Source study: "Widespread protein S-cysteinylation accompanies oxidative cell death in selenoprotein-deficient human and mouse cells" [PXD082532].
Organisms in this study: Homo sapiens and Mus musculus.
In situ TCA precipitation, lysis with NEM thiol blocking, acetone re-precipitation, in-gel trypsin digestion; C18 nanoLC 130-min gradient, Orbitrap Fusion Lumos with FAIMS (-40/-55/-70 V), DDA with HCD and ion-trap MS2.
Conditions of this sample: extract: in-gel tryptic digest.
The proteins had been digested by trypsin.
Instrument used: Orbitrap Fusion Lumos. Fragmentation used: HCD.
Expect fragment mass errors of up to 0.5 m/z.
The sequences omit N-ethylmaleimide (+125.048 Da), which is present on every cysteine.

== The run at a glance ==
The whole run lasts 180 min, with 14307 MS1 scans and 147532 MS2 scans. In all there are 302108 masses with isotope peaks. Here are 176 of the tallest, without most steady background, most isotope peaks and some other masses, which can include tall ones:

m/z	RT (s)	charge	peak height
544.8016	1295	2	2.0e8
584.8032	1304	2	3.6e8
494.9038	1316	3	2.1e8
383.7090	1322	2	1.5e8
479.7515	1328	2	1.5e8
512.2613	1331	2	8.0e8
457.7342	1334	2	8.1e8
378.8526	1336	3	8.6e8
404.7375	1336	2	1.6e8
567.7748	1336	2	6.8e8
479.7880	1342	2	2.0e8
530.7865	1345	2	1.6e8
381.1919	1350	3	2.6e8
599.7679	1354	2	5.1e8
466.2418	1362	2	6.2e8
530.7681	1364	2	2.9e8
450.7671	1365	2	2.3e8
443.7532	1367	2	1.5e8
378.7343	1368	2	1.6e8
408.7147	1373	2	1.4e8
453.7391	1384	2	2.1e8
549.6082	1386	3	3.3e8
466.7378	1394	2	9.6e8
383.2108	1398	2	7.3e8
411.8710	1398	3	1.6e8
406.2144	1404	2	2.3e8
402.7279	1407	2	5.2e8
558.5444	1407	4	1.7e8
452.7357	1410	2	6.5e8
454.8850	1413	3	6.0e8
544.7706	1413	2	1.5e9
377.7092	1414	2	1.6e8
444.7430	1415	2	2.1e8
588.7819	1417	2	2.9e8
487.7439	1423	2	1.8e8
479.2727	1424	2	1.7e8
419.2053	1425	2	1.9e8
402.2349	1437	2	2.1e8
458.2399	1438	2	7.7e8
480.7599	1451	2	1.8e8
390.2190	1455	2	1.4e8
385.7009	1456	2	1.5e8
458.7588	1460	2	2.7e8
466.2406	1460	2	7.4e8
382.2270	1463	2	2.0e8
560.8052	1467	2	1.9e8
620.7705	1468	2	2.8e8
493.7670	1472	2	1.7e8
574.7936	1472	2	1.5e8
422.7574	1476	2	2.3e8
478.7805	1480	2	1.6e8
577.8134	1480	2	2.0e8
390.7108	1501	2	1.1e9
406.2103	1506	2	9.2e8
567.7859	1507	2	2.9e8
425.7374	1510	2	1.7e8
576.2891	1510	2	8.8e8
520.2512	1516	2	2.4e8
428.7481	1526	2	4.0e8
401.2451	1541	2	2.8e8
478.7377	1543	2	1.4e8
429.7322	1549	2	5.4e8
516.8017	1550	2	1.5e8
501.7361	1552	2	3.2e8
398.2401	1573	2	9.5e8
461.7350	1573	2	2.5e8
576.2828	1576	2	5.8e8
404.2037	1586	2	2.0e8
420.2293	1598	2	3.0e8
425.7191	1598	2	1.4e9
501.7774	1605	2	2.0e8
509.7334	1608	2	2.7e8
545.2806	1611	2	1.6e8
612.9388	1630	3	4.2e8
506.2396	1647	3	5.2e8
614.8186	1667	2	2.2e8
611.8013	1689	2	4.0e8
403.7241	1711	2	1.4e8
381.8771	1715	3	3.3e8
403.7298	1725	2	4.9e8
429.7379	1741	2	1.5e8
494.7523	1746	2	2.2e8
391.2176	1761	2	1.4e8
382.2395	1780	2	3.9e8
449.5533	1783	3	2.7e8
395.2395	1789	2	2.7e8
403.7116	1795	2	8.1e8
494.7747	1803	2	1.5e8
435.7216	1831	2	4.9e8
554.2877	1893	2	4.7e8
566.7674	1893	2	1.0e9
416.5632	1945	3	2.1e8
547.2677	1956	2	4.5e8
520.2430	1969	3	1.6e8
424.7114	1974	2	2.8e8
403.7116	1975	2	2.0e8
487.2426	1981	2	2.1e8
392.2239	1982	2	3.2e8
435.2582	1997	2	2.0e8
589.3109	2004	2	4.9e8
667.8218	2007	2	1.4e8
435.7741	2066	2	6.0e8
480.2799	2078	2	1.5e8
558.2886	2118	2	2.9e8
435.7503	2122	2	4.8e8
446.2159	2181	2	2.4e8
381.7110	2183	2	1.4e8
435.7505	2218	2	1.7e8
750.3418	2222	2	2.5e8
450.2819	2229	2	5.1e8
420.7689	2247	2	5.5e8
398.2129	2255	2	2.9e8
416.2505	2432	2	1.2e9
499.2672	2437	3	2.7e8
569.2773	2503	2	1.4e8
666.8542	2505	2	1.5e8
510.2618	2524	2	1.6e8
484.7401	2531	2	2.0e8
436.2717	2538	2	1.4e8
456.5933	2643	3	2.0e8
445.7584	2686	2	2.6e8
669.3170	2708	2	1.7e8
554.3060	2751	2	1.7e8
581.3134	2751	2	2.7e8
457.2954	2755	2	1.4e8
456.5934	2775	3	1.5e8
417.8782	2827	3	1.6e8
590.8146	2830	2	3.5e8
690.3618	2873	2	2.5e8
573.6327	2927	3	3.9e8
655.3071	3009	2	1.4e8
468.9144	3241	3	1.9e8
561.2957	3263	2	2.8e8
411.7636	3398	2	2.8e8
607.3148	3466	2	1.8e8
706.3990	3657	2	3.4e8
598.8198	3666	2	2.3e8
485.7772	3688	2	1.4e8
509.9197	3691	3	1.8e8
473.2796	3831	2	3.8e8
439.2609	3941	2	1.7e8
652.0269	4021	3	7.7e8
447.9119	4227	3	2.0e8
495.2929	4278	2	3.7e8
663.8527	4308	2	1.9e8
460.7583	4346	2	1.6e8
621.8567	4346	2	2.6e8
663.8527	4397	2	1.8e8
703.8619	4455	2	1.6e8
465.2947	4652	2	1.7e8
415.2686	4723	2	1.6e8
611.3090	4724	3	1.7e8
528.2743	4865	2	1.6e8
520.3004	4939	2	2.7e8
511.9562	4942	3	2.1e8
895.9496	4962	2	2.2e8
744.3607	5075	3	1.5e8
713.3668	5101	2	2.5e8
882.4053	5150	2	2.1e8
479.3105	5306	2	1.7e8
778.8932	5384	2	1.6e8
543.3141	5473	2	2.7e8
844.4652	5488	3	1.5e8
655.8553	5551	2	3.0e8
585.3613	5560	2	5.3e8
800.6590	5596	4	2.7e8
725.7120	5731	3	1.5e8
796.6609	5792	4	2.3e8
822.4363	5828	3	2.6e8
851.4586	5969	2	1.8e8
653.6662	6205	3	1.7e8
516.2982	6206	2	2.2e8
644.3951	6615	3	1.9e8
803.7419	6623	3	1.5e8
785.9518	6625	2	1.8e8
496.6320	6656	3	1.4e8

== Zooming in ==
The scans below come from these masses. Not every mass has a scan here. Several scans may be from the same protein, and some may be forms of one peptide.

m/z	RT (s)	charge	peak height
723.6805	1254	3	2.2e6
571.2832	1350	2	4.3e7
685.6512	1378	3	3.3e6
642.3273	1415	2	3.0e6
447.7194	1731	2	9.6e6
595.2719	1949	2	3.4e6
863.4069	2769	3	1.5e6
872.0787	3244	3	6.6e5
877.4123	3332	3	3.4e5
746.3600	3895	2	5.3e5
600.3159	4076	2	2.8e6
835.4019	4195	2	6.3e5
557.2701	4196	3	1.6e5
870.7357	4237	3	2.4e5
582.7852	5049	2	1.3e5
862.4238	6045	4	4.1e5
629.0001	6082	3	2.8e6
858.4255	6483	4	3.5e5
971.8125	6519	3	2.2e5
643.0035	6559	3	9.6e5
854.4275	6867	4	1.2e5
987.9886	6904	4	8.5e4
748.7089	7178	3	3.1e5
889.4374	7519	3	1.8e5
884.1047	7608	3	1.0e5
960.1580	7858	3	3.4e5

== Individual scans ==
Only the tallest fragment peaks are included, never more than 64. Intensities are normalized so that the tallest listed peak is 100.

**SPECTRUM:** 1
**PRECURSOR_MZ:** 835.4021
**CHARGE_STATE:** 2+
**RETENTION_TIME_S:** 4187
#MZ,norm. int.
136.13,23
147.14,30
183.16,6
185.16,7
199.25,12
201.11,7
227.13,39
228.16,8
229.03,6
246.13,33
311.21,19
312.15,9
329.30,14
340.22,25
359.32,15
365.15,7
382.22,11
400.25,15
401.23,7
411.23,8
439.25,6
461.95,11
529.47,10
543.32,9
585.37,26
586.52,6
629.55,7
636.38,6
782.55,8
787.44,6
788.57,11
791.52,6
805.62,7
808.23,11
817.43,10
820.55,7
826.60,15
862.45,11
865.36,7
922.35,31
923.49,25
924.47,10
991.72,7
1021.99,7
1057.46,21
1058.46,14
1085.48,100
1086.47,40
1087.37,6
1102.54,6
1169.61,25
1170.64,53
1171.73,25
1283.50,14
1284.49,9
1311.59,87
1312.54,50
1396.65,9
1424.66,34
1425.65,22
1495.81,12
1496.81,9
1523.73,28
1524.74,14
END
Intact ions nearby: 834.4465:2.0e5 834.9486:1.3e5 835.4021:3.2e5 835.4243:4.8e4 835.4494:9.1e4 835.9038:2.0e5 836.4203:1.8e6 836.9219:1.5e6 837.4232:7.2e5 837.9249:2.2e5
Candidate: RGEAGWEGGYPEIVK plus a sodium ion in place of a proton (+21.982 Da), site not determined (confidence 90%)
Source protein: RNA cytosine C(5)-methyltransferase NSUN2 (NSUN2, Q08J23, Homo sapiens)
Fragment assignments: 147.14 y1 +K, 246.13 y2 +V, 359.32 y3 +I, 585.37 y5 +PE, 805.62 y7 +GY, 862.45 y8 +G, 991.72 y9 +E, 365.15 b3 +RGE(na), 808.23 b7, 865.36 b8 +G, 922.35 b9 +G, 461.95 b9 2+, 1085.48 b10 +Y, 543.32 b10 2+, 1311.59 b12 +PE, 1424.66 b13 +I, 1523.73 b14 +V, 787.44 y7-H2O, 1057.46 a10, 1396.65 a13, 1495.81 y14-H2O or a14, 826.60 prec-H2O 2+, 136.13 Imm-Y, 586.52 y5 13C, 1086.47 b10 13C, 1312.54 b12 13C, 1425.65 b13 13C, 1524.74 b14 13C

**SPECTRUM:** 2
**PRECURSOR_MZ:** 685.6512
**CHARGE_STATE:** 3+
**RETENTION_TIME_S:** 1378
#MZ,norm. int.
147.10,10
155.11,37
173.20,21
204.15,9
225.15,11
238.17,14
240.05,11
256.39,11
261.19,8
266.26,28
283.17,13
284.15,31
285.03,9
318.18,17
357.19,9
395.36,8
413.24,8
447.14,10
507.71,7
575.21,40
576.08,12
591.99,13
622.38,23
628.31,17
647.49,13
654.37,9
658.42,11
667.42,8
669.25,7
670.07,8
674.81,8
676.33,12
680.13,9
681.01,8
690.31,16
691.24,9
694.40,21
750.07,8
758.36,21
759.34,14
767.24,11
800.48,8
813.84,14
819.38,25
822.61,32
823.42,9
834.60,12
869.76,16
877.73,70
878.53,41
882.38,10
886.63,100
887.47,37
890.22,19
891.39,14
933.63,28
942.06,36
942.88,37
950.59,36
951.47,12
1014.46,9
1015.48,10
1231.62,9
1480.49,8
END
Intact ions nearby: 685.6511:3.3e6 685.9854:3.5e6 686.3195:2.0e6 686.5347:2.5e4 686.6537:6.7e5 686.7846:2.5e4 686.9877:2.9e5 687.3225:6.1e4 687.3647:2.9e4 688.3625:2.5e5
Candidate: (ac)-LQQQQRPEDAEDGAEGGGK (confidence 85%)
Source protein: RNA cytosine C(5)-methyltransferase NSUN2 (NSUN2, Q08J23, Homo sapiens)
Fragment assignments: 147.10 y1 +K, 204.15 y2 +G, 261.19 y3 +G, 318.18 y4 +G, 447.14 y5 +E, 575.21 y7 +GA, 690.31 y8 +D, 819.38 y9 +E, 1231.62 y13, 694.40 y14 2+ +R, 758.36 y15 2+ +Q, 822.61 y16 2+ +Q, 886.63 y17 2+ +Q, 950.59 y18 2+ +Q, 284.15 b2 +(ac)-LQ, 1480.49 b12, 869.76 b15 2+ +GAE, 395.36 b3-NH3, 674.81 b11-NH3 2+ or b11-H2O 2+, 576.08 y7 13C, 691.24 y8 13C

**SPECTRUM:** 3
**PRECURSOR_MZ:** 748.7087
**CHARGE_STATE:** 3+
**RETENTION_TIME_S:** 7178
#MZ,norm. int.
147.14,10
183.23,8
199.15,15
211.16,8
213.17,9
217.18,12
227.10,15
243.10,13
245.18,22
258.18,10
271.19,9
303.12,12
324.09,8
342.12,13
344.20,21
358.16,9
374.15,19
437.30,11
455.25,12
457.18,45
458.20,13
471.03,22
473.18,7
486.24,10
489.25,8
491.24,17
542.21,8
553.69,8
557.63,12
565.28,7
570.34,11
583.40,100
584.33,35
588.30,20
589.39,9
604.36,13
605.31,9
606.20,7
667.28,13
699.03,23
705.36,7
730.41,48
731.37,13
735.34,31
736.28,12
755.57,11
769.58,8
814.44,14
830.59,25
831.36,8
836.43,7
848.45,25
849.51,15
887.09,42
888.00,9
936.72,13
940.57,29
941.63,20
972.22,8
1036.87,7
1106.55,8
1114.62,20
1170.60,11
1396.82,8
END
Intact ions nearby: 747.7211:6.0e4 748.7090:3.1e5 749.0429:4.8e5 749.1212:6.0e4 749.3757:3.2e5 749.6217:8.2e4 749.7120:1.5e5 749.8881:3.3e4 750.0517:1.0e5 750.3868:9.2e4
Candidate: EDPFVFIPEDDPLFPPIEK (confidence 99%)
Source protein: RNA cytosine C(5)-methyltransferase NSUN2 (NSUN2, Q08J23, Homo sapiens)
Fragment assignments: 147.14 y1 +K, 486.24 y4 +PIE, 583.40 y5 +P, 730.41 y6 +F, 940.57 y8 +PL, 471.03 y8 2+, 1170.60 y10 +DD, 1396.82 y12 +PE, 699.03 y12 2+, 755.57 y13 2+ +I, 245.18 b2 +ED, 342.12 b3 +P, 489.25 b4 +F, 588.30 b5 +V, 735.34 b6 +F, 848.45 b7 +I, 473.18 b8 2+ +P, 258.18 y2-H2O, 565.28 y5-H2O, 227.10 b2-H2O, 324.09 b3-H2O, 570.34 b5-H2O, 217.18 a2, 584.33 y5 13C, 589.39 b5 13C, 731.37 y6 13C, 736.28 b6 13C, 849.51 b7 13C, 941.63 y8 13C

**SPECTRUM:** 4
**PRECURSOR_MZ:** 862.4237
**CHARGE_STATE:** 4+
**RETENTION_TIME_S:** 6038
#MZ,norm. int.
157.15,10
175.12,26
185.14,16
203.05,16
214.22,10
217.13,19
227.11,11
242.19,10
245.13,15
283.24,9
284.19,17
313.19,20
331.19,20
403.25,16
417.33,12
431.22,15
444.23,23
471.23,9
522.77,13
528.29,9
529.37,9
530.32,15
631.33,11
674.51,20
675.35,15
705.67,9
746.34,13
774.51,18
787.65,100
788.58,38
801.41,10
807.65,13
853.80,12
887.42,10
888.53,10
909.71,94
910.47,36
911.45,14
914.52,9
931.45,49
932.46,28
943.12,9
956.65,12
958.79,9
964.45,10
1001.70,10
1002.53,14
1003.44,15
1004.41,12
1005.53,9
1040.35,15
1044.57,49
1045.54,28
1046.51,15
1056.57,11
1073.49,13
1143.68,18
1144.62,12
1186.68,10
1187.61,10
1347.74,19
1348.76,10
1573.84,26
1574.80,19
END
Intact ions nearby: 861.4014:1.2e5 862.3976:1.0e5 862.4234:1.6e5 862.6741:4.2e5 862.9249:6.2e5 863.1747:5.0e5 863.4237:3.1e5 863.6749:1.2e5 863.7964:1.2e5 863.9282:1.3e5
Candidate: TTQLIEM(ox)LHADM(ox)NVPFPEGFVIANDVDNKR (confidence 99%)
Source protein: RNA cytosine C(5)-methyltransferase NSUN2 (NSUN2, Q08J23, Homo sapiens)
Fragment assignments: 175.12 y1 +R, 417.33 y3 +NK, 631.33 y5 +VD, 746.34 y6 +D, 931.45 y8 +AN, 1044.57 y9 +I, 522.77 y9 2+, 1143.68 y10 +V, 1347.74 y12 +GF, 674.51 y12 2+, 1573.84 y14 +PE, 787.65 y14 2+, 909.71 y16 2+ +PF, 964.45 y25 3+, 203.05 b2 +TT, 331.19 b3 +Q, 444.23 b4 +L, 157.15 y1-H2O, 185.14 b2-H2O, 313.19 b3-H2O, 932.46 y8 13C, 1045.54 y9 13C, 1144.62 y10 13C, 1348.76 y12 13C, 1574.80 y14 13C

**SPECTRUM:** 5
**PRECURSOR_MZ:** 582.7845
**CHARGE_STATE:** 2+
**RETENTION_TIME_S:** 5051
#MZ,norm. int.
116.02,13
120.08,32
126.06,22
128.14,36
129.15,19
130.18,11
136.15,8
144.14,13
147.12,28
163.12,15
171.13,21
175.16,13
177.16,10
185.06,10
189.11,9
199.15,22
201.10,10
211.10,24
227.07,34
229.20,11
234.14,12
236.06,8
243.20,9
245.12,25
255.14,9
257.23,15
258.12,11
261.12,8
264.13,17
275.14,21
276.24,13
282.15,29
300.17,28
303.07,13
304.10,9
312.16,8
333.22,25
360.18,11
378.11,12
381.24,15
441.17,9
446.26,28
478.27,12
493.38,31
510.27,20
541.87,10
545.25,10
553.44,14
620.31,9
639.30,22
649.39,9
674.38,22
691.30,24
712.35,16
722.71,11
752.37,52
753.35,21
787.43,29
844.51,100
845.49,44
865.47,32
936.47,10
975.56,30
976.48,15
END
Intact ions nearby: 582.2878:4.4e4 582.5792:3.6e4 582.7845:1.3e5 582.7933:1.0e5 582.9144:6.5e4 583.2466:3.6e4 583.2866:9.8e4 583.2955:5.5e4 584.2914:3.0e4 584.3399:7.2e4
Candidate: (ac)-M(ox)MGLEVLGEK (confidence 70%); alternatively (ac)-MM(ox)GLEVLGEK (confidence 15%)
The fragments leave the site open.
Source protein: RNA cytosine C(5)-methyltransferase NSUN2 (NSUN2, Q08J23, Homo sapiens)
Fragment assignments for the leading candidate: 147.12 y1 +K, 333.22 y3 +GE, 446.26 y4 +L, 545.25 y5 +V, 674.38 y6 +E, 787.43 y7 +L, 844.51 y8 +G, 975.56 y9 +M, 378.11 b3 +(ac)-M(ox)MG, 620.31 b5 +LE, 303.07 b2-H2O, 360.18 b3-H2O, 845.49 y8 13C, 976.48 y9 13C

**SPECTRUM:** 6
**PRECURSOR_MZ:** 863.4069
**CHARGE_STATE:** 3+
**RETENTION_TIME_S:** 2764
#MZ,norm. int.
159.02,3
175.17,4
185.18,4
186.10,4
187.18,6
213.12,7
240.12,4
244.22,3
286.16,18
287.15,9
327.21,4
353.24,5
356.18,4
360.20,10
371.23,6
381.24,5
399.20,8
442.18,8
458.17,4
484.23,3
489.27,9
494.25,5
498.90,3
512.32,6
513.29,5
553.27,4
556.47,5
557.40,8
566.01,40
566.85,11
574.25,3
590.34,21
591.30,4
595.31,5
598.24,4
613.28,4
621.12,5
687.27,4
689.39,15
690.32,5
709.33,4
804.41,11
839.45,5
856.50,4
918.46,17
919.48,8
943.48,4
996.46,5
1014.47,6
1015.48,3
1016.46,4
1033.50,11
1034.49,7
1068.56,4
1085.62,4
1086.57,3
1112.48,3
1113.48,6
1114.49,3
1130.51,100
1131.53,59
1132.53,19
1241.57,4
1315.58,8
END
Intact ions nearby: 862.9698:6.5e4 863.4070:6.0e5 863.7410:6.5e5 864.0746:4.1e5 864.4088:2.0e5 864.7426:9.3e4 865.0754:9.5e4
Candidate: EGVILTNESAASTGQPDNDVTEGQR (confidence 99%)
Source protein: RNA cytosine C(5)-methyltransferase NSUN2 (NSUN2, Q08J23, Homo sapiens)
Fragment assignments: 175.17 y1 +R, 360.20 y3 +GQ, 489.27 y4 +E, 590.34 y5 +T, 689.39 y6 +V, 804.41 y7 +D, 918.46 y8 +N, 1033.50 y9 +D, 1130.51 y10 +P, 566.01 y10 2+, 1315.58 y12 +GQ, 187.18 b2 +EG, 286.16 b3 +V, 399.20 b4 +I, 512.32 b5 +L, 613.28 b6 +T, 856.50 b8 +NE, 943.48 b9 +S, 1014.47 b10 +A, 1085.62 b11 +A, 1016.46 y9-NH3, 1112.48 y10-H2O, 1113.48 y10-NH3, 1241.57 y11-NH3, 381.24 b4-H2O, 494.25 b5-H2O, 595.31 b6-H2O, 839.45 b8-NH3, 996.46 b10-H2O, 1068.56 b11-NH3, 159.02 a2, 371.23 a4, 591.30 y5 13C, 690.32 y6 13C, 919.48 y8 13C, 1034.49 y9 13C, 1114.49 y10-NH3 13C, 1131.53 y10 13C

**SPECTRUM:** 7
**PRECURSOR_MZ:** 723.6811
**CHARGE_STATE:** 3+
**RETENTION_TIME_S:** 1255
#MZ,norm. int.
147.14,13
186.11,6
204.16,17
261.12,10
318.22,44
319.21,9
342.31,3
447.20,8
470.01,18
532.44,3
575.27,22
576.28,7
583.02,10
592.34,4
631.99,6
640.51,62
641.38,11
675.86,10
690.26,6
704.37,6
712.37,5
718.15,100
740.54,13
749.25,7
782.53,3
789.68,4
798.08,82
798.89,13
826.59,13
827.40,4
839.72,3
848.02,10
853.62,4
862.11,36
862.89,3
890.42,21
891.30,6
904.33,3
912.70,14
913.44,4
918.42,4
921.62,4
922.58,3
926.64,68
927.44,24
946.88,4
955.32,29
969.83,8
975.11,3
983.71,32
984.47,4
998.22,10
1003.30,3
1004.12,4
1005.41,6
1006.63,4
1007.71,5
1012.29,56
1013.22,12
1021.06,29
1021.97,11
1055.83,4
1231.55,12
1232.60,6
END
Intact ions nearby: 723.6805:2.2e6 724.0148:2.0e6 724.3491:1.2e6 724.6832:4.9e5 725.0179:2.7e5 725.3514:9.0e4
Against scan 2, this peptide measures about 114.09 Da heavier. Recurring here: that scan's y1, y2, y3, y4, y5, y7, y8 and y13. Shifted by that mass, divided by the ion's charge: that scan's b15 2+ to 926.64 (b16 2+ here).
Candidate: RLQQQQRPEDAEDGAEGGGK (confidence 99%)
Source protein: RNA cytosine C(5)-methyltransferase NSUN2 (NSUN2, Q08J23, Homo sapiens)
Fragment assignments: 147.14 y1 +K, 204.16 y2 +G, 261.12 y3 +G, 318.22 y4 +G, 447.20 y5 +E, 575.27 y7 +GA, 690.26 y8 +D, 890.42 y10 +AE, 1005.41 y11 +D, 1231.55 y13 +PE, 782.53 b6, 470.01 b7 2+ +R, 583.02 b9 2+ +PE, 640.51 b10 2+ +D, 675.86 b11 2+ +A, 740.54 b12 2+ +E, 798.08 b13 2+ +D, 826.59 b14 2+ +G, 862.11 b15 2+ +A, 926.64 b16 2+ +E, 955.32 b17 2+ +G, 983.71 b18 2+ +G, 1012.29 b19 2+ +G, 186.11 y2-H2O, 998.22 y19-H2O 2+, 921.62 b7-NH3, 576.28 y7 13C, 891.30 y10 13C, 1232.60 y13 13C

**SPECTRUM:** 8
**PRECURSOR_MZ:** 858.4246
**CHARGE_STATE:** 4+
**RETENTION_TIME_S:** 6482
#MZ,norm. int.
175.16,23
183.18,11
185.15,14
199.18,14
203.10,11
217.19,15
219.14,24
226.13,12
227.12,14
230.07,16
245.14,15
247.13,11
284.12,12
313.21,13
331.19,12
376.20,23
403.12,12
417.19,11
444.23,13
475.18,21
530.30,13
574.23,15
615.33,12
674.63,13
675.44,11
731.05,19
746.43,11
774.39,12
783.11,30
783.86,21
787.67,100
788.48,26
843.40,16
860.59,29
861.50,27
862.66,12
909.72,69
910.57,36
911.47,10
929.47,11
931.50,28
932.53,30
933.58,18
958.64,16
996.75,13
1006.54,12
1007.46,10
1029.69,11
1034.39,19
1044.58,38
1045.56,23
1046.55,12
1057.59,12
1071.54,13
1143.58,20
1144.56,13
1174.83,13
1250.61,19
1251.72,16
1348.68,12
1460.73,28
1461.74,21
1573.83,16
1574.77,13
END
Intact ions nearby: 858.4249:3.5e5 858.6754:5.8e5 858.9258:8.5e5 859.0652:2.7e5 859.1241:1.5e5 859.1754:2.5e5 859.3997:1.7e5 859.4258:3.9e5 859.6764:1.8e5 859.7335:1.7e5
Relative to scan 4, the neutral mass is about 16.00 Da lighter. Shared peaks include scan 4's y6, y8, y9, y10, y12 2+, y14, y14 2+ and y16 2+.
Candidate: TTQLIEM(ox)LHADMNVPFPEGFVIANDVDNKR (confidence 75%); alternatively TTQLIEMLHADM(ox)NVPFPEGFVIANDVDNKR (confidence 25%)
The fragments leave the site open.
Source protein: RNA cytosine C(5)-methyltransferase NSUN2 (NSUN2, Q08J23, Homo sapiens)
Fragment assignments for the leading candidate: 175.16 y1 +R, 746.43 y6, 860.59 y7 +N, 931.50 y8 +A, 1044.58 y9 +I, 1143.58 y10 +V, 674.63 y12 2+ +GF, 1573.83 y14 +PE, 787.67 y14 2+, 909.72 y16 2+ +PF, 1174.83 y21 2+, 996.75 y26 3+, 203.10 b2 +TT, 331.19 b3 +Q, 444.23 b4 +L, 1250.61 b22 2+, 843.40 y7-NH3, 185.15 b2-H2O, 313.21 b3-H2O, 417.19 y3 or b7 2+, 929.47 b16 2+ or b8-NH3, 1045.56 y9 13C, 1574.77 y14 13C

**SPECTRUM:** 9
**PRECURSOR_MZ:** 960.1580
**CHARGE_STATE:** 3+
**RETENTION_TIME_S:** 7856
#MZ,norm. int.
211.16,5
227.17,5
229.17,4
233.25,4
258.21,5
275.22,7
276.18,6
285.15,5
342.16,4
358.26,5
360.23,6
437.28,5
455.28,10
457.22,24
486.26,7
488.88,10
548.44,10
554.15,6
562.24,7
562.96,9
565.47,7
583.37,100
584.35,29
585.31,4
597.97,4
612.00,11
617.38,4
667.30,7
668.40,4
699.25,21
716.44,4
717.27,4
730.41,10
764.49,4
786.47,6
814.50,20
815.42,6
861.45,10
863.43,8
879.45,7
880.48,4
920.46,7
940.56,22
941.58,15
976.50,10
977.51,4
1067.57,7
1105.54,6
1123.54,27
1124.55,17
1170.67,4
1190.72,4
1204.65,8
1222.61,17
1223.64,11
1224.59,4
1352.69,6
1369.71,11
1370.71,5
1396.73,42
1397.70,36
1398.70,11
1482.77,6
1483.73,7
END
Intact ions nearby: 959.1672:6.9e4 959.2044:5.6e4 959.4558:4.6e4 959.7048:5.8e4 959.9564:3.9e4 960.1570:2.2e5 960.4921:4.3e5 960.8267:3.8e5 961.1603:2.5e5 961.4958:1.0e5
Relative to scan 3, this peptide measures about 634.35 Da heavier. Recurring here: scan 3's y4, y5, y6, y8, y10, y12 and y12 2+. Moved by the same mass: scan 3's b2 to 879.45 (b7 here), b3 to 976.50 (b8 here), b4 to 1123.54 (b9 here), b5 to 1222.61 (b10 here), b6 to 1369.71 (b11 here).
Candidate: (ac)-LFGFKEDPFVFIPEDDPLFPPIEK (confidence 85%)
Source protein: RNA cytosine C(5)-methyltransferase NSUN2 (NSUN2, Q08J23, Homo sapiens)
Fragment assignments: 486.26 y4, 583.37 y5 +P, 730.41 y6 +F, 940.56 y8 +PL, 1170.67 y10 +DD, 1396.73 y12 +PE, 699.25 y12 2+, 360.23 b3 +(ac)-LFG, 764.49 b6 +FKE, 879.45 b7 +D, 976.50 b8 +P, 488.88 b8 2+, 1123.54 b9 +F, 562.24 b9 2+, 1222.61 b10 +V, 612.00 b10 2+, 1369.71 b11 +F, 1482.77 b12 +I, 258.21 y2-H2O, 285.15 b2-H2O, 342.16 b3-H2O, 617.38 b5-H2O, 861.45 b7-H2O, 1105.54 b9-H2O, 1204.65 b10-H2O, 1352.69 b11-NH3, 275.22 a2, 584.35 y5 13C, 880.48 b7 13C, 941.58 y8 13C, 977.51 b8 13C, 1124.55 b9 13C, 1223.64 b10 13C, 1370.71 b11 13C, 1397.70 y12 13C, 1483.73 b12 13C

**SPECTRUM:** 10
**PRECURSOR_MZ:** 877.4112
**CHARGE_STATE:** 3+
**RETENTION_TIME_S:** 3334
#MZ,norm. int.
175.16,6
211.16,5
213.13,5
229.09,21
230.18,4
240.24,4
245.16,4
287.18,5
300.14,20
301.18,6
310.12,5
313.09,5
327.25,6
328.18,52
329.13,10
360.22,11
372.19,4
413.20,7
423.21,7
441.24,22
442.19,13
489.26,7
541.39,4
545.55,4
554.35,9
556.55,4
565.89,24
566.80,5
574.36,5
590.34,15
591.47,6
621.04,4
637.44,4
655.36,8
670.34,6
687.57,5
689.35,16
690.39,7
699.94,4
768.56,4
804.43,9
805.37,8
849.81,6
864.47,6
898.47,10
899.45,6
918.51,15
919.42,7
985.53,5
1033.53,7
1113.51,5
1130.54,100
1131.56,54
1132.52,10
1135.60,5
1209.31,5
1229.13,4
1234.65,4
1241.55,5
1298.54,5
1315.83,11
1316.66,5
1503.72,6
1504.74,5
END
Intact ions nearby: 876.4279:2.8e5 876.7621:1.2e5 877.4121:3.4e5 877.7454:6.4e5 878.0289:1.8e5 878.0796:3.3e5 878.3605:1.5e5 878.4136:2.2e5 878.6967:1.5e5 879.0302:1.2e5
Relative to scan 6, this peptide measures about 42.01 Da heavier. The peaks in common include that scan's y4, y5, y6, y7, y8, y9, y10 and y10 2+. Moved by the same mass: scan 6's b2 to 229.09, b3 to 328.18, b4 to 441.24, b5 to 554.35, b6 to 655.36.
Candidate: (ac)-EGVILTNESAASTGQPDNDVTEGQR (confidence 85%)
Source protein: RNA cytosine C(5)-methyltransferase NSUN2 (NSUN2, Q08J23, Homo sapiens)
Fragment assignments: 175.16 y1 +R, 360.22 y3 +GQ, 489.26 y4 +E, 245.16 y4 2+, 590.34 y5 +T, 689.35 y6 +V, 804.43 y7 +D, 918.51 y8 +N, 1033.53 y9 +D, 1130.54 y10 +P, 565.89 y10 2+, 1503.72 y14, 229.09 b2 +(ac)-EG, 328.18 b3 +V, 441.24 b4 +I, 554.35 b5 +L, 655.36 b6 +T, 898.47 b8 +NE, 985.53 b9 +S, 1113.51 y10-NH3, 1241.55 y11-NH3, 699.94 y13-H2O 2+, 211.16 b2-H2O, 310.12 b3-H2O, 423.21 b4-H2O, 637.44 b6-H2O, 300.14 a3, 1315.83 b13 or y12, 591.47 y5 13C, 690.39 y6 13C, 899.45 b8 13C, 919.42 y8 13C, 1131.56 y10 13C, 1504.74 y14 13C

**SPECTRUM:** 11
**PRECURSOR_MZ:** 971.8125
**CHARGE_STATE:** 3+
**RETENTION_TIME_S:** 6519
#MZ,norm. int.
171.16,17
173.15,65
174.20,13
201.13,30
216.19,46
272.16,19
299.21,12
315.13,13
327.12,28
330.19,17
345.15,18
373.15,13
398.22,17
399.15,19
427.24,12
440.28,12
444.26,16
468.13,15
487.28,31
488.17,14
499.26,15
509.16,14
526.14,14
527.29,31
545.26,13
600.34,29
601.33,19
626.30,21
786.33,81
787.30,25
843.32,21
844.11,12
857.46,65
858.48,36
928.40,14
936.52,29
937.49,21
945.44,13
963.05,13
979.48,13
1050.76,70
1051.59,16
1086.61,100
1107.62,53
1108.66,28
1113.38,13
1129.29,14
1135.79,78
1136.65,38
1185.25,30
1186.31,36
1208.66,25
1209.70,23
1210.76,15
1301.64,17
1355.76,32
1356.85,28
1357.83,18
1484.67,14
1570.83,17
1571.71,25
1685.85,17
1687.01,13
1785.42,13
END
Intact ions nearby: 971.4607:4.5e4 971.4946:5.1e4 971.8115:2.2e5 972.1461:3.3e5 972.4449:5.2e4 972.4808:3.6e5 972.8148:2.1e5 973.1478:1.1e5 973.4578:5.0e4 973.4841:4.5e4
Candidate: SINTEVVACSVDSQFTHLAWINTPR (confidence 99%)
Source protein: Peroxiredoxin-4 (PRDX4, Q13162, Homo sapiens)
Fragment assignments: 272.16 y2 +PR, 373.15 y3 +T, 487.28 y4 +N, 600.34 y5 +I, 786.33 y6 +W, 857.46 y7 +A, 1107.62 y9 +HL, 1208.66 y10 +T, 1355.76 y11 +F, 1570.83 y13 +SQ, 1685.85 y14 +D, 843.32 y14 2+, 936.52 y16 2+ +SV, 1050.76 y17 2+ +C, 1135.79 y19 2+ +VA, 1185.25 y20 2+ +V, 201.13 b2 +SI, 315.13 b3 +N, 545.26 b5 +TE, 398.22 b4-H2O, 399.15 b4-NH3, 527.29 b5-H2O, 626.30 b6-H2O, 173.15 a2, 488.17 y4 13C, 787.30 y6 13C, 858.48 y7 13C, 1108.66 y9 13C, 1209.70 y10 13C, 1356.85 y11 13C, 1687.01 y14 13C

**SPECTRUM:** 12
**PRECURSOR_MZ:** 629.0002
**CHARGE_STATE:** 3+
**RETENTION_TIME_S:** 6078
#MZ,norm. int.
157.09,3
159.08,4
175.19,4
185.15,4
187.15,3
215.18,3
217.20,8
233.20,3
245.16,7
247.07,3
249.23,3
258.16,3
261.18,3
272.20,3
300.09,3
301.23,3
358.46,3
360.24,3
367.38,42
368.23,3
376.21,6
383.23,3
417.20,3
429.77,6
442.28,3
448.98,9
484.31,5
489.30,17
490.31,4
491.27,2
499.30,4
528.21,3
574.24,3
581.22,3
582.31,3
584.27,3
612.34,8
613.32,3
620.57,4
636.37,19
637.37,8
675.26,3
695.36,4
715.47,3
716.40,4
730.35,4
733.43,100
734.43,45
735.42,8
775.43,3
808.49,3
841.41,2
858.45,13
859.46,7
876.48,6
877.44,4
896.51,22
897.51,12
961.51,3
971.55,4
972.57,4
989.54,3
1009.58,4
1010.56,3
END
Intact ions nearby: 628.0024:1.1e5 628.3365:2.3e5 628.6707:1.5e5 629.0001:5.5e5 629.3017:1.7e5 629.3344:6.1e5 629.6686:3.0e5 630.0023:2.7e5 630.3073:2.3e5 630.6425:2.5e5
Candidate: LAQEGIYTLYPFINSR (confidence 99%)
Source protein: RNA cytosine C(5)-methyltransferase NSUN2 (NSUN2, Q08J23, Homo sapiens)
Fragment assignments: 175.19 y1 +R, 376.21 y3 +NS, 489.30 y4 +I, 636.37 y5 +F, 733.43 y6 +P, 367.38 y6 2+, 896.51 y7 +Y, 448.98 y7 2+, 1009.58 y8 +L, 185.15 b2 +LA, 442.28 b4 +QE, 499.30 b5 +G, 612.34 b6 +I, 775.43 b7 +Y, 876.48 b8 +T, 989.54 b9 +L, 716.40 y6-NH3, 858.45 b8-H2O, 971.55 b9-H2O, 490.31 y4 13C, 613.32 b6 13C, 734.43 y6 13C, 897.51 y7 13C, 1010.56 y8 13C

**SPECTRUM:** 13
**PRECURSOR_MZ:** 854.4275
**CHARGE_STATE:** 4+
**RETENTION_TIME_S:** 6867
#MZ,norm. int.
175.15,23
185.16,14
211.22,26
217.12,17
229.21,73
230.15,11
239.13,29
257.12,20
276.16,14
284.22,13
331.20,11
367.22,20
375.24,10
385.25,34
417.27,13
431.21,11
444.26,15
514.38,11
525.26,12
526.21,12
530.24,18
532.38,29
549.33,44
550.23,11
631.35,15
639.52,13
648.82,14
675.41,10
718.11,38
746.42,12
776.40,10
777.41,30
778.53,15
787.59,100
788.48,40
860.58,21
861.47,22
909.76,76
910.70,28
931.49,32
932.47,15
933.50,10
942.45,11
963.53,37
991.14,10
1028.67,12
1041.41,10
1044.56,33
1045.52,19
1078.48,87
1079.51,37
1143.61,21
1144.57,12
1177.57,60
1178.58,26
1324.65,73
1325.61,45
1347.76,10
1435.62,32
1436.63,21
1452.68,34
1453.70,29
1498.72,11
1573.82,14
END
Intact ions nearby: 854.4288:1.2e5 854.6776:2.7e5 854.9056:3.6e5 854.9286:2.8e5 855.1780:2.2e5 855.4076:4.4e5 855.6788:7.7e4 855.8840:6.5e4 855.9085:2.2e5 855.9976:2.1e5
Against scan 4, the neutral mass is about 31.98 Da lighter. Recurring here: scan 4's y6, y8, y9, y10, y12, y14, y14 2+ and y16 2+.
Candidate: TTQLIEMLHADMNVPFPEGFVIANDVDNKR (confidence 99%)
Source protein: RNA cytosine C(5)-methyltransferase NSUN2 (NSUN2, Q08J23, Homo sapiens)
Fragment assignments: 175.15 y1 +R, 417.27 y3 +NK, 532.38 y4 +D, 631.35 y5 +V, 746.42 y6 +D, 860.58 y7 +N, 931.49 y8 +A, 1044.56 y9 +I, 1143.61 y10 +V, 1347.76 y12 +GF, 1573.82 y14 +PE, 787.59 y14 2+, 909.76 y16 2+ +PF, 331.20 b3 +TTQ, 444.26 b4 +L, 1498.72 b13, 514.38 y4-H2O, 185.16 b2-H2O, 932.47 y8 13C, 1045.52 y9 13C, 1144.57 y10 13C

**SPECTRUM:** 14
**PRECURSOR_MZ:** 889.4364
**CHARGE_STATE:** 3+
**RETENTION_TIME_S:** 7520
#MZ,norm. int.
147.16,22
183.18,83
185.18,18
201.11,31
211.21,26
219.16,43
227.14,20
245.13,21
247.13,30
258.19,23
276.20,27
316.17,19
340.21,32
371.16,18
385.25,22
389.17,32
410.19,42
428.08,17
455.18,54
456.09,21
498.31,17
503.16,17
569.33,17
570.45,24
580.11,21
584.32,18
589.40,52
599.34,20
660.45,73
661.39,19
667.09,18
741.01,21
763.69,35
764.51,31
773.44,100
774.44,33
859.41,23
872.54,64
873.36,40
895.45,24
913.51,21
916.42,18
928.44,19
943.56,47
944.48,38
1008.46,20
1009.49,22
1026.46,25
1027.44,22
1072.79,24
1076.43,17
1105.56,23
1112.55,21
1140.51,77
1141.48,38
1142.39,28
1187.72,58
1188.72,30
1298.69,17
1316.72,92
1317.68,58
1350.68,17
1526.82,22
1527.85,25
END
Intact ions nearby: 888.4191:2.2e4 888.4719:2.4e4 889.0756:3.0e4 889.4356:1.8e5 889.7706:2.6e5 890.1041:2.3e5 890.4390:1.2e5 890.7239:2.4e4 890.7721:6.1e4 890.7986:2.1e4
Candidate: M(ox)VYSTCSLNPIEDEAVIASLLEK (confidence 99%)
Source protein: RNA cytosine C(5)-methyltransferase NSUN2 (NSUN2, Q08J23, Homo sapiens)
Fragment assignments: 147.16 y1 +K, 276.20 y2 +E, 389.17 y3 +L, 589.40 y5 +SL, 660.45 y6 +A, 773.44 y7 +I, 872.54 y8 +V, 943.56 y9 +A, 1072.79 y10 +E, 1187.72 y11 +D, 1316.72 y12 +E, 1526.82 y14 +PI, 763.69 y14 2+, 247.13 b2 +M(ox)V, 410.19 b3 +Y, 1026.46 b8, 1140.51 b9 +N, 1350.68 b11 +PI, 258.19 y2-H2O, 371.16 y3-H2O, 1298.69 y12-H2O, 895.45 b7-H2O, 1008.46 b8-H2O, 667.09 b11-H2O 2+, 219.16 a2, 661.39 y6 13C, 774.44 y7 13C, 873.36 y8 13C, 1141.48 b9 13C, 1188.72 y11 13C, 1317.68 y12 13C, 1527.85 y14 13C

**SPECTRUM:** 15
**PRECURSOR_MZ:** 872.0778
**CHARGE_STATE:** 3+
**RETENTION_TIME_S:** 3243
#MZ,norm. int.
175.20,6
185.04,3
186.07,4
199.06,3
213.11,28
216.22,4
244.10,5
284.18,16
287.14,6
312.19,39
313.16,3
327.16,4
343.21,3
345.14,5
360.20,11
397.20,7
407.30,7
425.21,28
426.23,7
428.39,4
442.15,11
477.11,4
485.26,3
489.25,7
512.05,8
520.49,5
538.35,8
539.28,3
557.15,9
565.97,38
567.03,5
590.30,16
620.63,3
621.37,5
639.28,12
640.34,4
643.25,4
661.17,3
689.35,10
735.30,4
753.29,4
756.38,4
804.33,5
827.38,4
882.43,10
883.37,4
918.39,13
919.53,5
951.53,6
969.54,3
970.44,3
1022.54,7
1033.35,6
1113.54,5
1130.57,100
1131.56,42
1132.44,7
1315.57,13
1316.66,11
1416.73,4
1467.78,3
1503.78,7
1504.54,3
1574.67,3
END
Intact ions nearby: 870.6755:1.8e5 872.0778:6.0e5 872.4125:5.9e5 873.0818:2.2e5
Against scan 6, this peptide measures about 26.01 Da heavier. Shared peaks include that scan's y5, y6, y7, y8, y9, y10, y10 2+ and y12. Shifted by that mass: scan 6's b2 to 213.11, b3 to 312.19, b4 to 425.21, b5 to 538.35, b6 to 639.28.
Candidate: (+26)-EGVILTNESAASTGQPDNDVTEGQR (confidence 90%)
Source protein: RNA cytosine C(5)-methyltransferase NSUN2 (NSUN2, Q08J23, Homo sapiens)
Fragment assignments: 175.20 y1 +R, 360.20 y3 +GQ, 489.25 y4 +E, 590.30 y5 +T, 689.35 y6 +V, 345.14 y6 2+, 804.33 y7 +D, 918.39 y8 +N, 1033.35 y9 +D, 1130.57 y10 +P, 565.97 y10 2+, 1315.57 y12 +GQ, 1416.73 y13 +T, 1503.78 y14 +S, 1574.67 y15 +A, 213.11 b2 +(+26)-EG, 312.19 b3 +V, 425.21 b4 +I, 538.35 b5 +L, 639.28 b6 +T, 753.29 b7 +N, 882.43 b8 +E, 969.54 b9 +S, 343.21 y3-NH3, 1113.54 y10-NH3, 407.30 b4-H2O, 621.37 b6-H2O, 951.53 b9-H2O, 1022.54 b10-H2O, 185.04 a2, 284.18 a3, 426.23 b4 13C, 539.28 b5 13C, 640.34 b6 13C, 883.37 b8 13C, 919.53 y8 13C, 1131.56 y10 13C, 1316.66 y12 13C

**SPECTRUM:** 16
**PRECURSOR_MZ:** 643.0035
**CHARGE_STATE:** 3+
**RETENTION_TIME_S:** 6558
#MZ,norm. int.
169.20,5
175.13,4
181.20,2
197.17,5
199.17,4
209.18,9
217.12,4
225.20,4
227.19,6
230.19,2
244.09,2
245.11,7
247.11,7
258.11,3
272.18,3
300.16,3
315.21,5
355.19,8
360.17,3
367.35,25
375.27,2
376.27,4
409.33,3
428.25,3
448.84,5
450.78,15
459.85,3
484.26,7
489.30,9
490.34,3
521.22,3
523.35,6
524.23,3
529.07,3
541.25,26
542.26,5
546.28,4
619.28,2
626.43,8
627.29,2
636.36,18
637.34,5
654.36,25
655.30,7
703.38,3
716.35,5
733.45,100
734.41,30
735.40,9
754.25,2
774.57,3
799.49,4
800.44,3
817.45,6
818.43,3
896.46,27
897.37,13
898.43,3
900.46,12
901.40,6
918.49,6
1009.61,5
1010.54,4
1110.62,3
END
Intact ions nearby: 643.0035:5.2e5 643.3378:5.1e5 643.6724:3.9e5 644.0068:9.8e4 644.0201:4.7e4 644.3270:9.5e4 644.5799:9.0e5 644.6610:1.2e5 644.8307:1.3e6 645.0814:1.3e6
Against scan 12, this peptide measures about 42.01 Da heavier. Shared peaks include scan 12's y1, y3, y4, y5, y6, y6 2+, y7 and y8. Shifted by that mass: that scan's b2 to 227.19, b4 to 484.26, b5 to 541.25, b6 to 654.36, b7 to 817.45.
Candidate: (ac)-LAQEGIYTLYPFINSR (confidence 80%)
Source protein: RNA cytosine C(5)-methyltransferase NSUN2 (NSUN2, Q08J23, Homo sapiens), if the peptide is right
Fragment assignments: 175.13 y1 +R, 376.27 y3 +NS, 489.30 y4 +I, 636.36 y5 +F, 733.45 y6 +P, 367.35 y6 2+, 896.46 y7 +Y, 1009.61 y8 +L, 1110.62 y9 +T, 227.19 b2 +(ac)-LA, 355.19 b3 +Q, 484.26 b4 +E, 541.25 b5 +G, 654.36 b6 +I, 817.45 b7 +Y, 918.49 b8 +T, 459.85 b8 2+, 716.35 y6-NH3, 209.18 b2-H2O, 523.35 b5-H2O, 799.49 b7-H2O, 900.46 b8-H2O, 450.78 b8-H2O 2+, 199.17 a2, 490.34 y4 13C, 542.26 b5 13C, 637.34 y5 13C, 655.30 b6 13C, 734.41 y6 13C, 818.43 b7 13C, 897.37 y7 13C, 901.40 b8-H2O 13C, 1010.54 y8 13C

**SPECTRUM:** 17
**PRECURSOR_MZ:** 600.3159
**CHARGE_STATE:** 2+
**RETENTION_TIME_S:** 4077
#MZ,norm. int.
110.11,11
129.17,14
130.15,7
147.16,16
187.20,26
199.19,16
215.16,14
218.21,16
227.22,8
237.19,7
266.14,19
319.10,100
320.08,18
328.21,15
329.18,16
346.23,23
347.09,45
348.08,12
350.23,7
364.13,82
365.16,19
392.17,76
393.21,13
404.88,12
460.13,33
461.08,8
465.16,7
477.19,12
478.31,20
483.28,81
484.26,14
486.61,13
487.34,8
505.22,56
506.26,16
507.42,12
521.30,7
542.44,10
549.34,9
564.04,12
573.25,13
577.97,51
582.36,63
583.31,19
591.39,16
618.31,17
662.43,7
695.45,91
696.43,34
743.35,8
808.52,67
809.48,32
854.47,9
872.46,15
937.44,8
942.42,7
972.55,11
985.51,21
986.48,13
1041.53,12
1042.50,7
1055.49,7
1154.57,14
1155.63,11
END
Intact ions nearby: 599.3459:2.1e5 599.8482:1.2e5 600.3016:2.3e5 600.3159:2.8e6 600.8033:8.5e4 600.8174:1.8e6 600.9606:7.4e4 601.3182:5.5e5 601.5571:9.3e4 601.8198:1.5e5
Candidate: CYLLVHQAK (confidence 99%)
Source protein: RNA cytosine C(5)-methyltransferase NSUN2 (NSUN2, Q08J23, Homo sapiens)
Fragment assignments: 147.16 y1 +K, 218.21 y2 +A, 346.23 y3 +Q, 483.28 y4 +H, 582.36 y5 +V, 695.45 y6 +L, 808.52 y7 +L, 404.88 y7 2+, 392.17 b2 +CY, 505.22 b3 +L, 618.31 b4 +L, 854.47 b6 +VH, 129.17 y1-H2O, 328.21 y3-H2O, 329.18 y3-NH3, 487.34 b3-H2O, 364.13 a2, 477.19 a3, 591.39 prec-H2O 2+, 110.11 Imm-H, 393.21 b2 13C, 484.26 y4 13C, 506.26 b3 13C, 583.31 y5 13C, 696.43 y6 13C, 809.48 y7 13C

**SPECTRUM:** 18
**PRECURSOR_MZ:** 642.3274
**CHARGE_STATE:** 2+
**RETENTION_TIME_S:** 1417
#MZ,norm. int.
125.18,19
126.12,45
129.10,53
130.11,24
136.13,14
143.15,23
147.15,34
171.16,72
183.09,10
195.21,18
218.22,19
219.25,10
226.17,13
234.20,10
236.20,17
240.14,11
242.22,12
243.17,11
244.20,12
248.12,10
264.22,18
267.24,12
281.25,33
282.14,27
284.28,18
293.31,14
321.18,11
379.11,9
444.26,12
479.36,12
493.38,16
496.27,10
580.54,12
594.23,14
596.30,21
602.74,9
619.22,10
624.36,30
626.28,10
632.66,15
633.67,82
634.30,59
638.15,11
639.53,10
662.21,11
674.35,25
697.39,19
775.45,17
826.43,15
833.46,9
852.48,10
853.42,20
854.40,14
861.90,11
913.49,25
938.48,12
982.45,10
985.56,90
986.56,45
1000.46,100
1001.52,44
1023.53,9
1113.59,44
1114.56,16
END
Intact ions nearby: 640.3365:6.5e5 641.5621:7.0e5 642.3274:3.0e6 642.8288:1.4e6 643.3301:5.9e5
Candidate: (ac)-KLSSETYSQAK (confidence 85%)
Source protein: RNA cytosine C(5)-methyltransferase NSUN2 (NSUN2, Q08J23, Homo sapiens)
Fragment assignments: 147.15 y1 +K, 218.22 y2 +A, 596.30 y5 +YSQ, 697.39 y6 +T, 826.43 y7 +E, 913.49 y8 +S, 1000.46 y9 +S, 1113.59 y10 +L, 171.16 b1 +(ac)-K, 284.28 b2 +L, 938.48 b8, 129.10 y1-H2O, 982.45 y9-H2O, 267.24 b2-NH3, 833.46 b7-H2O, 143.15 a1, 633.67 prec-H2O 2+, 634.30 prec-NH3 2+, 136.13 Imm-Y, 1001.52 y9 13C, 1114.56 y10 13C

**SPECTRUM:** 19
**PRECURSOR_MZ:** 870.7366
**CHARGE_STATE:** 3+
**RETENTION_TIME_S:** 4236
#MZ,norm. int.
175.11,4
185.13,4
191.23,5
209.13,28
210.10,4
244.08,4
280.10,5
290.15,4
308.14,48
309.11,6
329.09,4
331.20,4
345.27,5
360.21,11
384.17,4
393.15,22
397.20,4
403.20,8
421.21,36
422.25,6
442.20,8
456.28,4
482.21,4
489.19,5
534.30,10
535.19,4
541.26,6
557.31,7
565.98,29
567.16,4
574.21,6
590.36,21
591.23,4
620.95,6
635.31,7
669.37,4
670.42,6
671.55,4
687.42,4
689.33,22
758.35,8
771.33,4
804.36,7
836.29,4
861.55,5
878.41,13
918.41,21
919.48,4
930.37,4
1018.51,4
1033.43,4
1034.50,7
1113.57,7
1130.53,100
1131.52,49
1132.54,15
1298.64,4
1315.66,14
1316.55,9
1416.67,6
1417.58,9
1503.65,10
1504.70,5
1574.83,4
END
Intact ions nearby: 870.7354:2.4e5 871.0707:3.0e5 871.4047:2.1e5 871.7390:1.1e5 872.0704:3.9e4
Relative to scan 6, the neutral mass is about 21.99 Da heavier. The peaks in common include scan 6's y5, y6, y7, y8, y9, y10, y10 2+ and y12. Moved by the same mass: scan 6's b2 to 209.13, b3 to 308.14, b4 to 421.21, b5 to 534.30, b6 to 635.31.
Candidate: EGVILTNESAASTGQPDNDVTEGQR with a sodium ion in place of a proton (+21.982 Da); the site is not settled (confidence 90%)
Source protein: RNA cytosine C(5)-methyltransferase NSUN2 (NSUN2, Q08J23, Homo sapiens)
Fragment assignments: 175.11 y1 +R, 360.21 y3 +GQ, 489.19 y4 +E, 590.36 y5 +T, 689.33 y6 +V, 345.27 y6 2+, 804.36 y7 +D, 918.41 y8 +N, 1033.43 y9 +D, 1130.53 y10 +P, 565.98 y10 2+, 1315.66 y12 +GQ, 1416.67 y13 +T, 1503.65 y14 +S, 1574.83 y15 +A, 209.13 b2 +E(na)G, 308.14 b3 +V, 421.21 b4 +I, 534.30 b5 +L, 635.31 b6 +T, 878.41 b8 +NE, 1113.57 y10-NH3, 290.15 b3-H2O, 403.20 b4-H2O, 1018.51 b10-H2O, 280.10 a3, 393.15 a4, 422.25 b4 13C, 535.19 b5 13C, 591.23 y5 13C, 919.48 y8 13C, 1131.52 y10 13C, 1316.55 y12 13C, 1504.70 y14 13C

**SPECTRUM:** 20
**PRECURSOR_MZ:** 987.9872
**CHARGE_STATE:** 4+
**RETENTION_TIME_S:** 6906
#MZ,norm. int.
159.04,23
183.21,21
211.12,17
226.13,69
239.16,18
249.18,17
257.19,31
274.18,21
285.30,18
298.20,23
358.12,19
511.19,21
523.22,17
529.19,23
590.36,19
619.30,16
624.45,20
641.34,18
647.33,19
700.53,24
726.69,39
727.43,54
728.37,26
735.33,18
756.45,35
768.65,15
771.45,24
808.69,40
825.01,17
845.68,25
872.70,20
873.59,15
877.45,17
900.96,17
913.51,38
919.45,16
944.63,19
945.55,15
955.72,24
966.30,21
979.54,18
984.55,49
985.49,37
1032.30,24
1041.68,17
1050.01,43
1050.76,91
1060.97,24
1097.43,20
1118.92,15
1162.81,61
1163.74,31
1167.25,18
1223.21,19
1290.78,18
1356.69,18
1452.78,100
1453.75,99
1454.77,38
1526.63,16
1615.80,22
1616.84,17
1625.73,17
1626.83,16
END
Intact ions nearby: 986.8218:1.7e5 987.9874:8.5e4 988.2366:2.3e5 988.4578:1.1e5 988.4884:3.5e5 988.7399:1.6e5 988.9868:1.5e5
Candidate: (ac)-ELEDLEVDGQKVEVPQPLSWYPEELAWHTNLSR (confidence 50%)
Source protein: RNA cytosine C(5)-methyltransferase NSUN2 (NSUN2, Q08J23, Homo sapiens), if the peptide is right
Fragment assignments: 590.36 y5, 727.43 y6 +H, 913.51 y7 +W, 984.55 y8 +A, 1452.78 y12, 1615.80 y13 +Y, 1050.01 y17 2+, 700.53 y17 3+, 1162.81 y19 2+ +PQ, 285.30 b2 +(ac)-EL, 529.19 b4 +ED, 771.45 b6 +LE, 1526.63 b13, 1625.73 b14 +V, 511.19 b4-H2O, 257.19 a2, 808.69 y20 3+ or y13 2+, 159.04 Imm-W, 728.37 y6 13C, 1453.75 y12 13C, 1616.84 y13 13C, 1626.83 b14 13C

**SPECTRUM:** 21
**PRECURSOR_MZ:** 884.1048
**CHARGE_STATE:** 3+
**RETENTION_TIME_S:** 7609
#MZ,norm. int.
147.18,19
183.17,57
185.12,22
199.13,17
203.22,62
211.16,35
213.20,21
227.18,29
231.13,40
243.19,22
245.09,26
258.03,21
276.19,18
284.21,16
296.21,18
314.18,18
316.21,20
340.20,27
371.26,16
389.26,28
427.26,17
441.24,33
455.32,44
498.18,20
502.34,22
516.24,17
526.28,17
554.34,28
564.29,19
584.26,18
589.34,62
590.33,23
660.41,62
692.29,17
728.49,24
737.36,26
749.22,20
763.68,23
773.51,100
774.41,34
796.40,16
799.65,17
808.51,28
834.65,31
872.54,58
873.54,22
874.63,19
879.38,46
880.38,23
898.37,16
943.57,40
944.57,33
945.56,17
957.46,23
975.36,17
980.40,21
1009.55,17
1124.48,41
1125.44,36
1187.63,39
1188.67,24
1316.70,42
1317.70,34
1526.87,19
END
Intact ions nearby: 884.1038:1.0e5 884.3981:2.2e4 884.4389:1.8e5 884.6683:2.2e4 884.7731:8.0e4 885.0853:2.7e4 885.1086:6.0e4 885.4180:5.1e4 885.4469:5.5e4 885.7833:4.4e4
Relative to scan 14, the neutral mass is about 15.99 Da lighter. Recurring here: that scan's y5, y6, y7, y8, y9, y11, y12 and y14. Shifted by that mass: scan 14's b2 to 231.13, b9 to 1124.48.
Candidate: MVYSTCSLNPIEDEAVIASLLEK (confidence 99%)
Source protein: RNA cytosine C(5)-methyltransferase NSUN2 (NSUN2, Q08J23, Homo sapiens)
Fragment assignments: 147.18 y1 +K, 276.19 y2 +E, 389.26 y3 +L, 502.34 y4 +L, 589.34 y5 +S, 660.41 y6 +A, 773.51 y7 +I, 872.54 y8 +V, 943.57 y9 +A, 1187.63 y11 +DE, 1316.70 y12 +E, 1526.87 y14 +PI, 231.13 b2 +MV, 1124.48 b9, 371.26 y3-H2O, 213.20 b2-H2O, 564.29 b5-H2O, 879.38 b7-H2O, 203.22 a2, 590.33 y5 13C, 774.41 y7 13C, 873.54 y8 13C, 880.38 b7-H2O 13C, 1125.44 b9 13C, 1188.67 y11 13C, 1317.70 y12 13C

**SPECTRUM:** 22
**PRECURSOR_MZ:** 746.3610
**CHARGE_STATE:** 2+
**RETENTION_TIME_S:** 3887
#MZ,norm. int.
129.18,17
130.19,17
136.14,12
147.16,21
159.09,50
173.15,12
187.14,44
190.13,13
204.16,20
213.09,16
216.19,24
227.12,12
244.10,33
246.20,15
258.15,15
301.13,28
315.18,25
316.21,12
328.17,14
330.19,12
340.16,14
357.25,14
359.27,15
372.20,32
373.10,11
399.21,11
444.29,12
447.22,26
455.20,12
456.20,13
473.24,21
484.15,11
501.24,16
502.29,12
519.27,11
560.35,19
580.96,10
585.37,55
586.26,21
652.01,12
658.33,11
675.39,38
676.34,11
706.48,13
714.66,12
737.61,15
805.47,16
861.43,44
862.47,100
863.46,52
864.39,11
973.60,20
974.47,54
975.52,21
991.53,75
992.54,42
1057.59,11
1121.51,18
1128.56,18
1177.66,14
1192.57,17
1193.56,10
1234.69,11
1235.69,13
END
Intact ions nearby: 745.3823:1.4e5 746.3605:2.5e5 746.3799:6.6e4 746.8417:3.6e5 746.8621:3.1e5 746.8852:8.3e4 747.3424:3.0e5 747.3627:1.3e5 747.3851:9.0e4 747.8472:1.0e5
Relative to scan 1, this peptide measures about 178.08 Da lighter. Shared peaks include that scan's y1, y2, y3, y5, y7, y8 and y9. Shifted by that mass: that scan's b3 to 187.14 (b2 here).
Candidate: GEAGWEGGYPEIVK (confidence 99%)
Source protein: RNA cytosine C(5)-methyltransferase NSUN2 (NSUN2, Q08J23, Homo sapiens)
Fragment assignments: 147.16 y1 +K, 246.20 y2 +V, 359.27 y3 +I, 585.37 y5 +PE, 805.47 y7 +GY, 862.47 y8 +G, 991.53 y9 +E, 1177.66 y10 +W, 1234.69 y11 +G, 187.14 b2 +GE, 258.15 b3 +A, 315.18 b4 +G, 501.24 b5 +W, 129.18 y1-H2O, 974.47 y9-NH3, 473.24 a5, 737.61 prec-H2O 2+, 136.14 Imm-Y, 586.26 y5 13C, 863.46 y8 13C, 975.52 y9-NH3 13C, 992.54 y9 13C

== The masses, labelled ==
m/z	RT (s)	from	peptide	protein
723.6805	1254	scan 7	RLQQQQRPEDAEDGAEGGGK	NSUN2
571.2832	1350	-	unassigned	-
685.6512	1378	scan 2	(ac)-LQQQQRPEDAEDGAEGGGK	NSUN2
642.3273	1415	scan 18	(ac)-KLSSETYSQAK	NSUN2
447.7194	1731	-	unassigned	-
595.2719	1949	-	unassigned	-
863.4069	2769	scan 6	EGVILTNESAASTGQPDNDVTEGQR	NSUN2
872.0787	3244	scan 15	(+26)-EGVILTNESAASTGQPDNDVTEGQR	NSUN2
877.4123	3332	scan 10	(ac)-EGVILTNESAASTGQPDNDVTEGQR	NSUN2
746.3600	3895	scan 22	GEAGWEGGYPEIVK	NSUN2
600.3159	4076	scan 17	CYLLVHQAK	NSUN2
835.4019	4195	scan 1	RGEAGWEGGYPEIVK + a sodium ion in place of a proton (+21.982 Da) (site open)	NSUN2
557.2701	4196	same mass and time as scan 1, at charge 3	RGEAGWEGGYPEIVK, carrying a sodium ion in place of a proton (+21.982 Da) at an undetermined site	NSUN2
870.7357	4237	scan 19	EGVILTNESAASTGQPDNDVTEGQR with a sodium ion in place of a proton (+21.982 Da); the site is not settled	NSUN2
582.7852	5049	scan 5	(ac)-M(ox)MGLEVLGEK (site uncertain)	NSUN2
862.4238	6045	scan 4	TTQLIEM(ox)LHADM(ox)NVPFPEGFVIANDVDNKR	NSUN2
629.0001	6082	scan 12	LAQEGIYTLYPFINSR	NSUN2
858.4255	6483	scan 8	TTQLIEM(ox)LHADMNVPFPEGFVIANDVDNKR (site uncertain)	NSUN2
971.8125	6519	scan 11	SINTEVVACSVDSQFTHLAWINTPR	PRDX4
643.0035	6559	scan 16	(ac)-LAQEGIYTLYPFINSR (uncertain)	NSUN2, if the peptide is right
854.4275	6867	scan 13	TTQLIEMLHADMNVPFPEGFVIANDVDNKR	NSUN2
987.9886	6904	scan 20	(ac)-ELEDLEVDGQKVEVPQPLSWYPEELAWHTNLSR (uncertain)	NSUN2, if the peptide is right
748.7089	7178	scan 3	EDPFVFIPEDDPLFPPIEK	NSUN2
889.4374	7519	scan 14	M(ox)VYSTCSLNPIEDEAVIASLLEK	NSUN2
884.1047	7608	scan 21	MVYSTCSLNPIEDEAVIASLLEK	NSUN2
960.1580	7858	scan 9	(ac)-LFGFKEDPFVFIPEDDPLFPPIEK	NSUN2

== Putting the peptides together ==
- Scans 1, 2, 3, 4, 5, 6, 7, 8, 9, 10, 12, 13, 14, 15, 17, 18, 19, 21 and 22: 13 peptides of RNA cytosine C(5)-methyltransferase NSUN2 (NSUN2, Q08J23, Homo sapiens). These scans cover residues 9-43, 191-229, 316-338, 512-535, 603-618, 640-650, 701-710 and 713-737 of its 767 residues. Scans 16 and 20 may belong here too.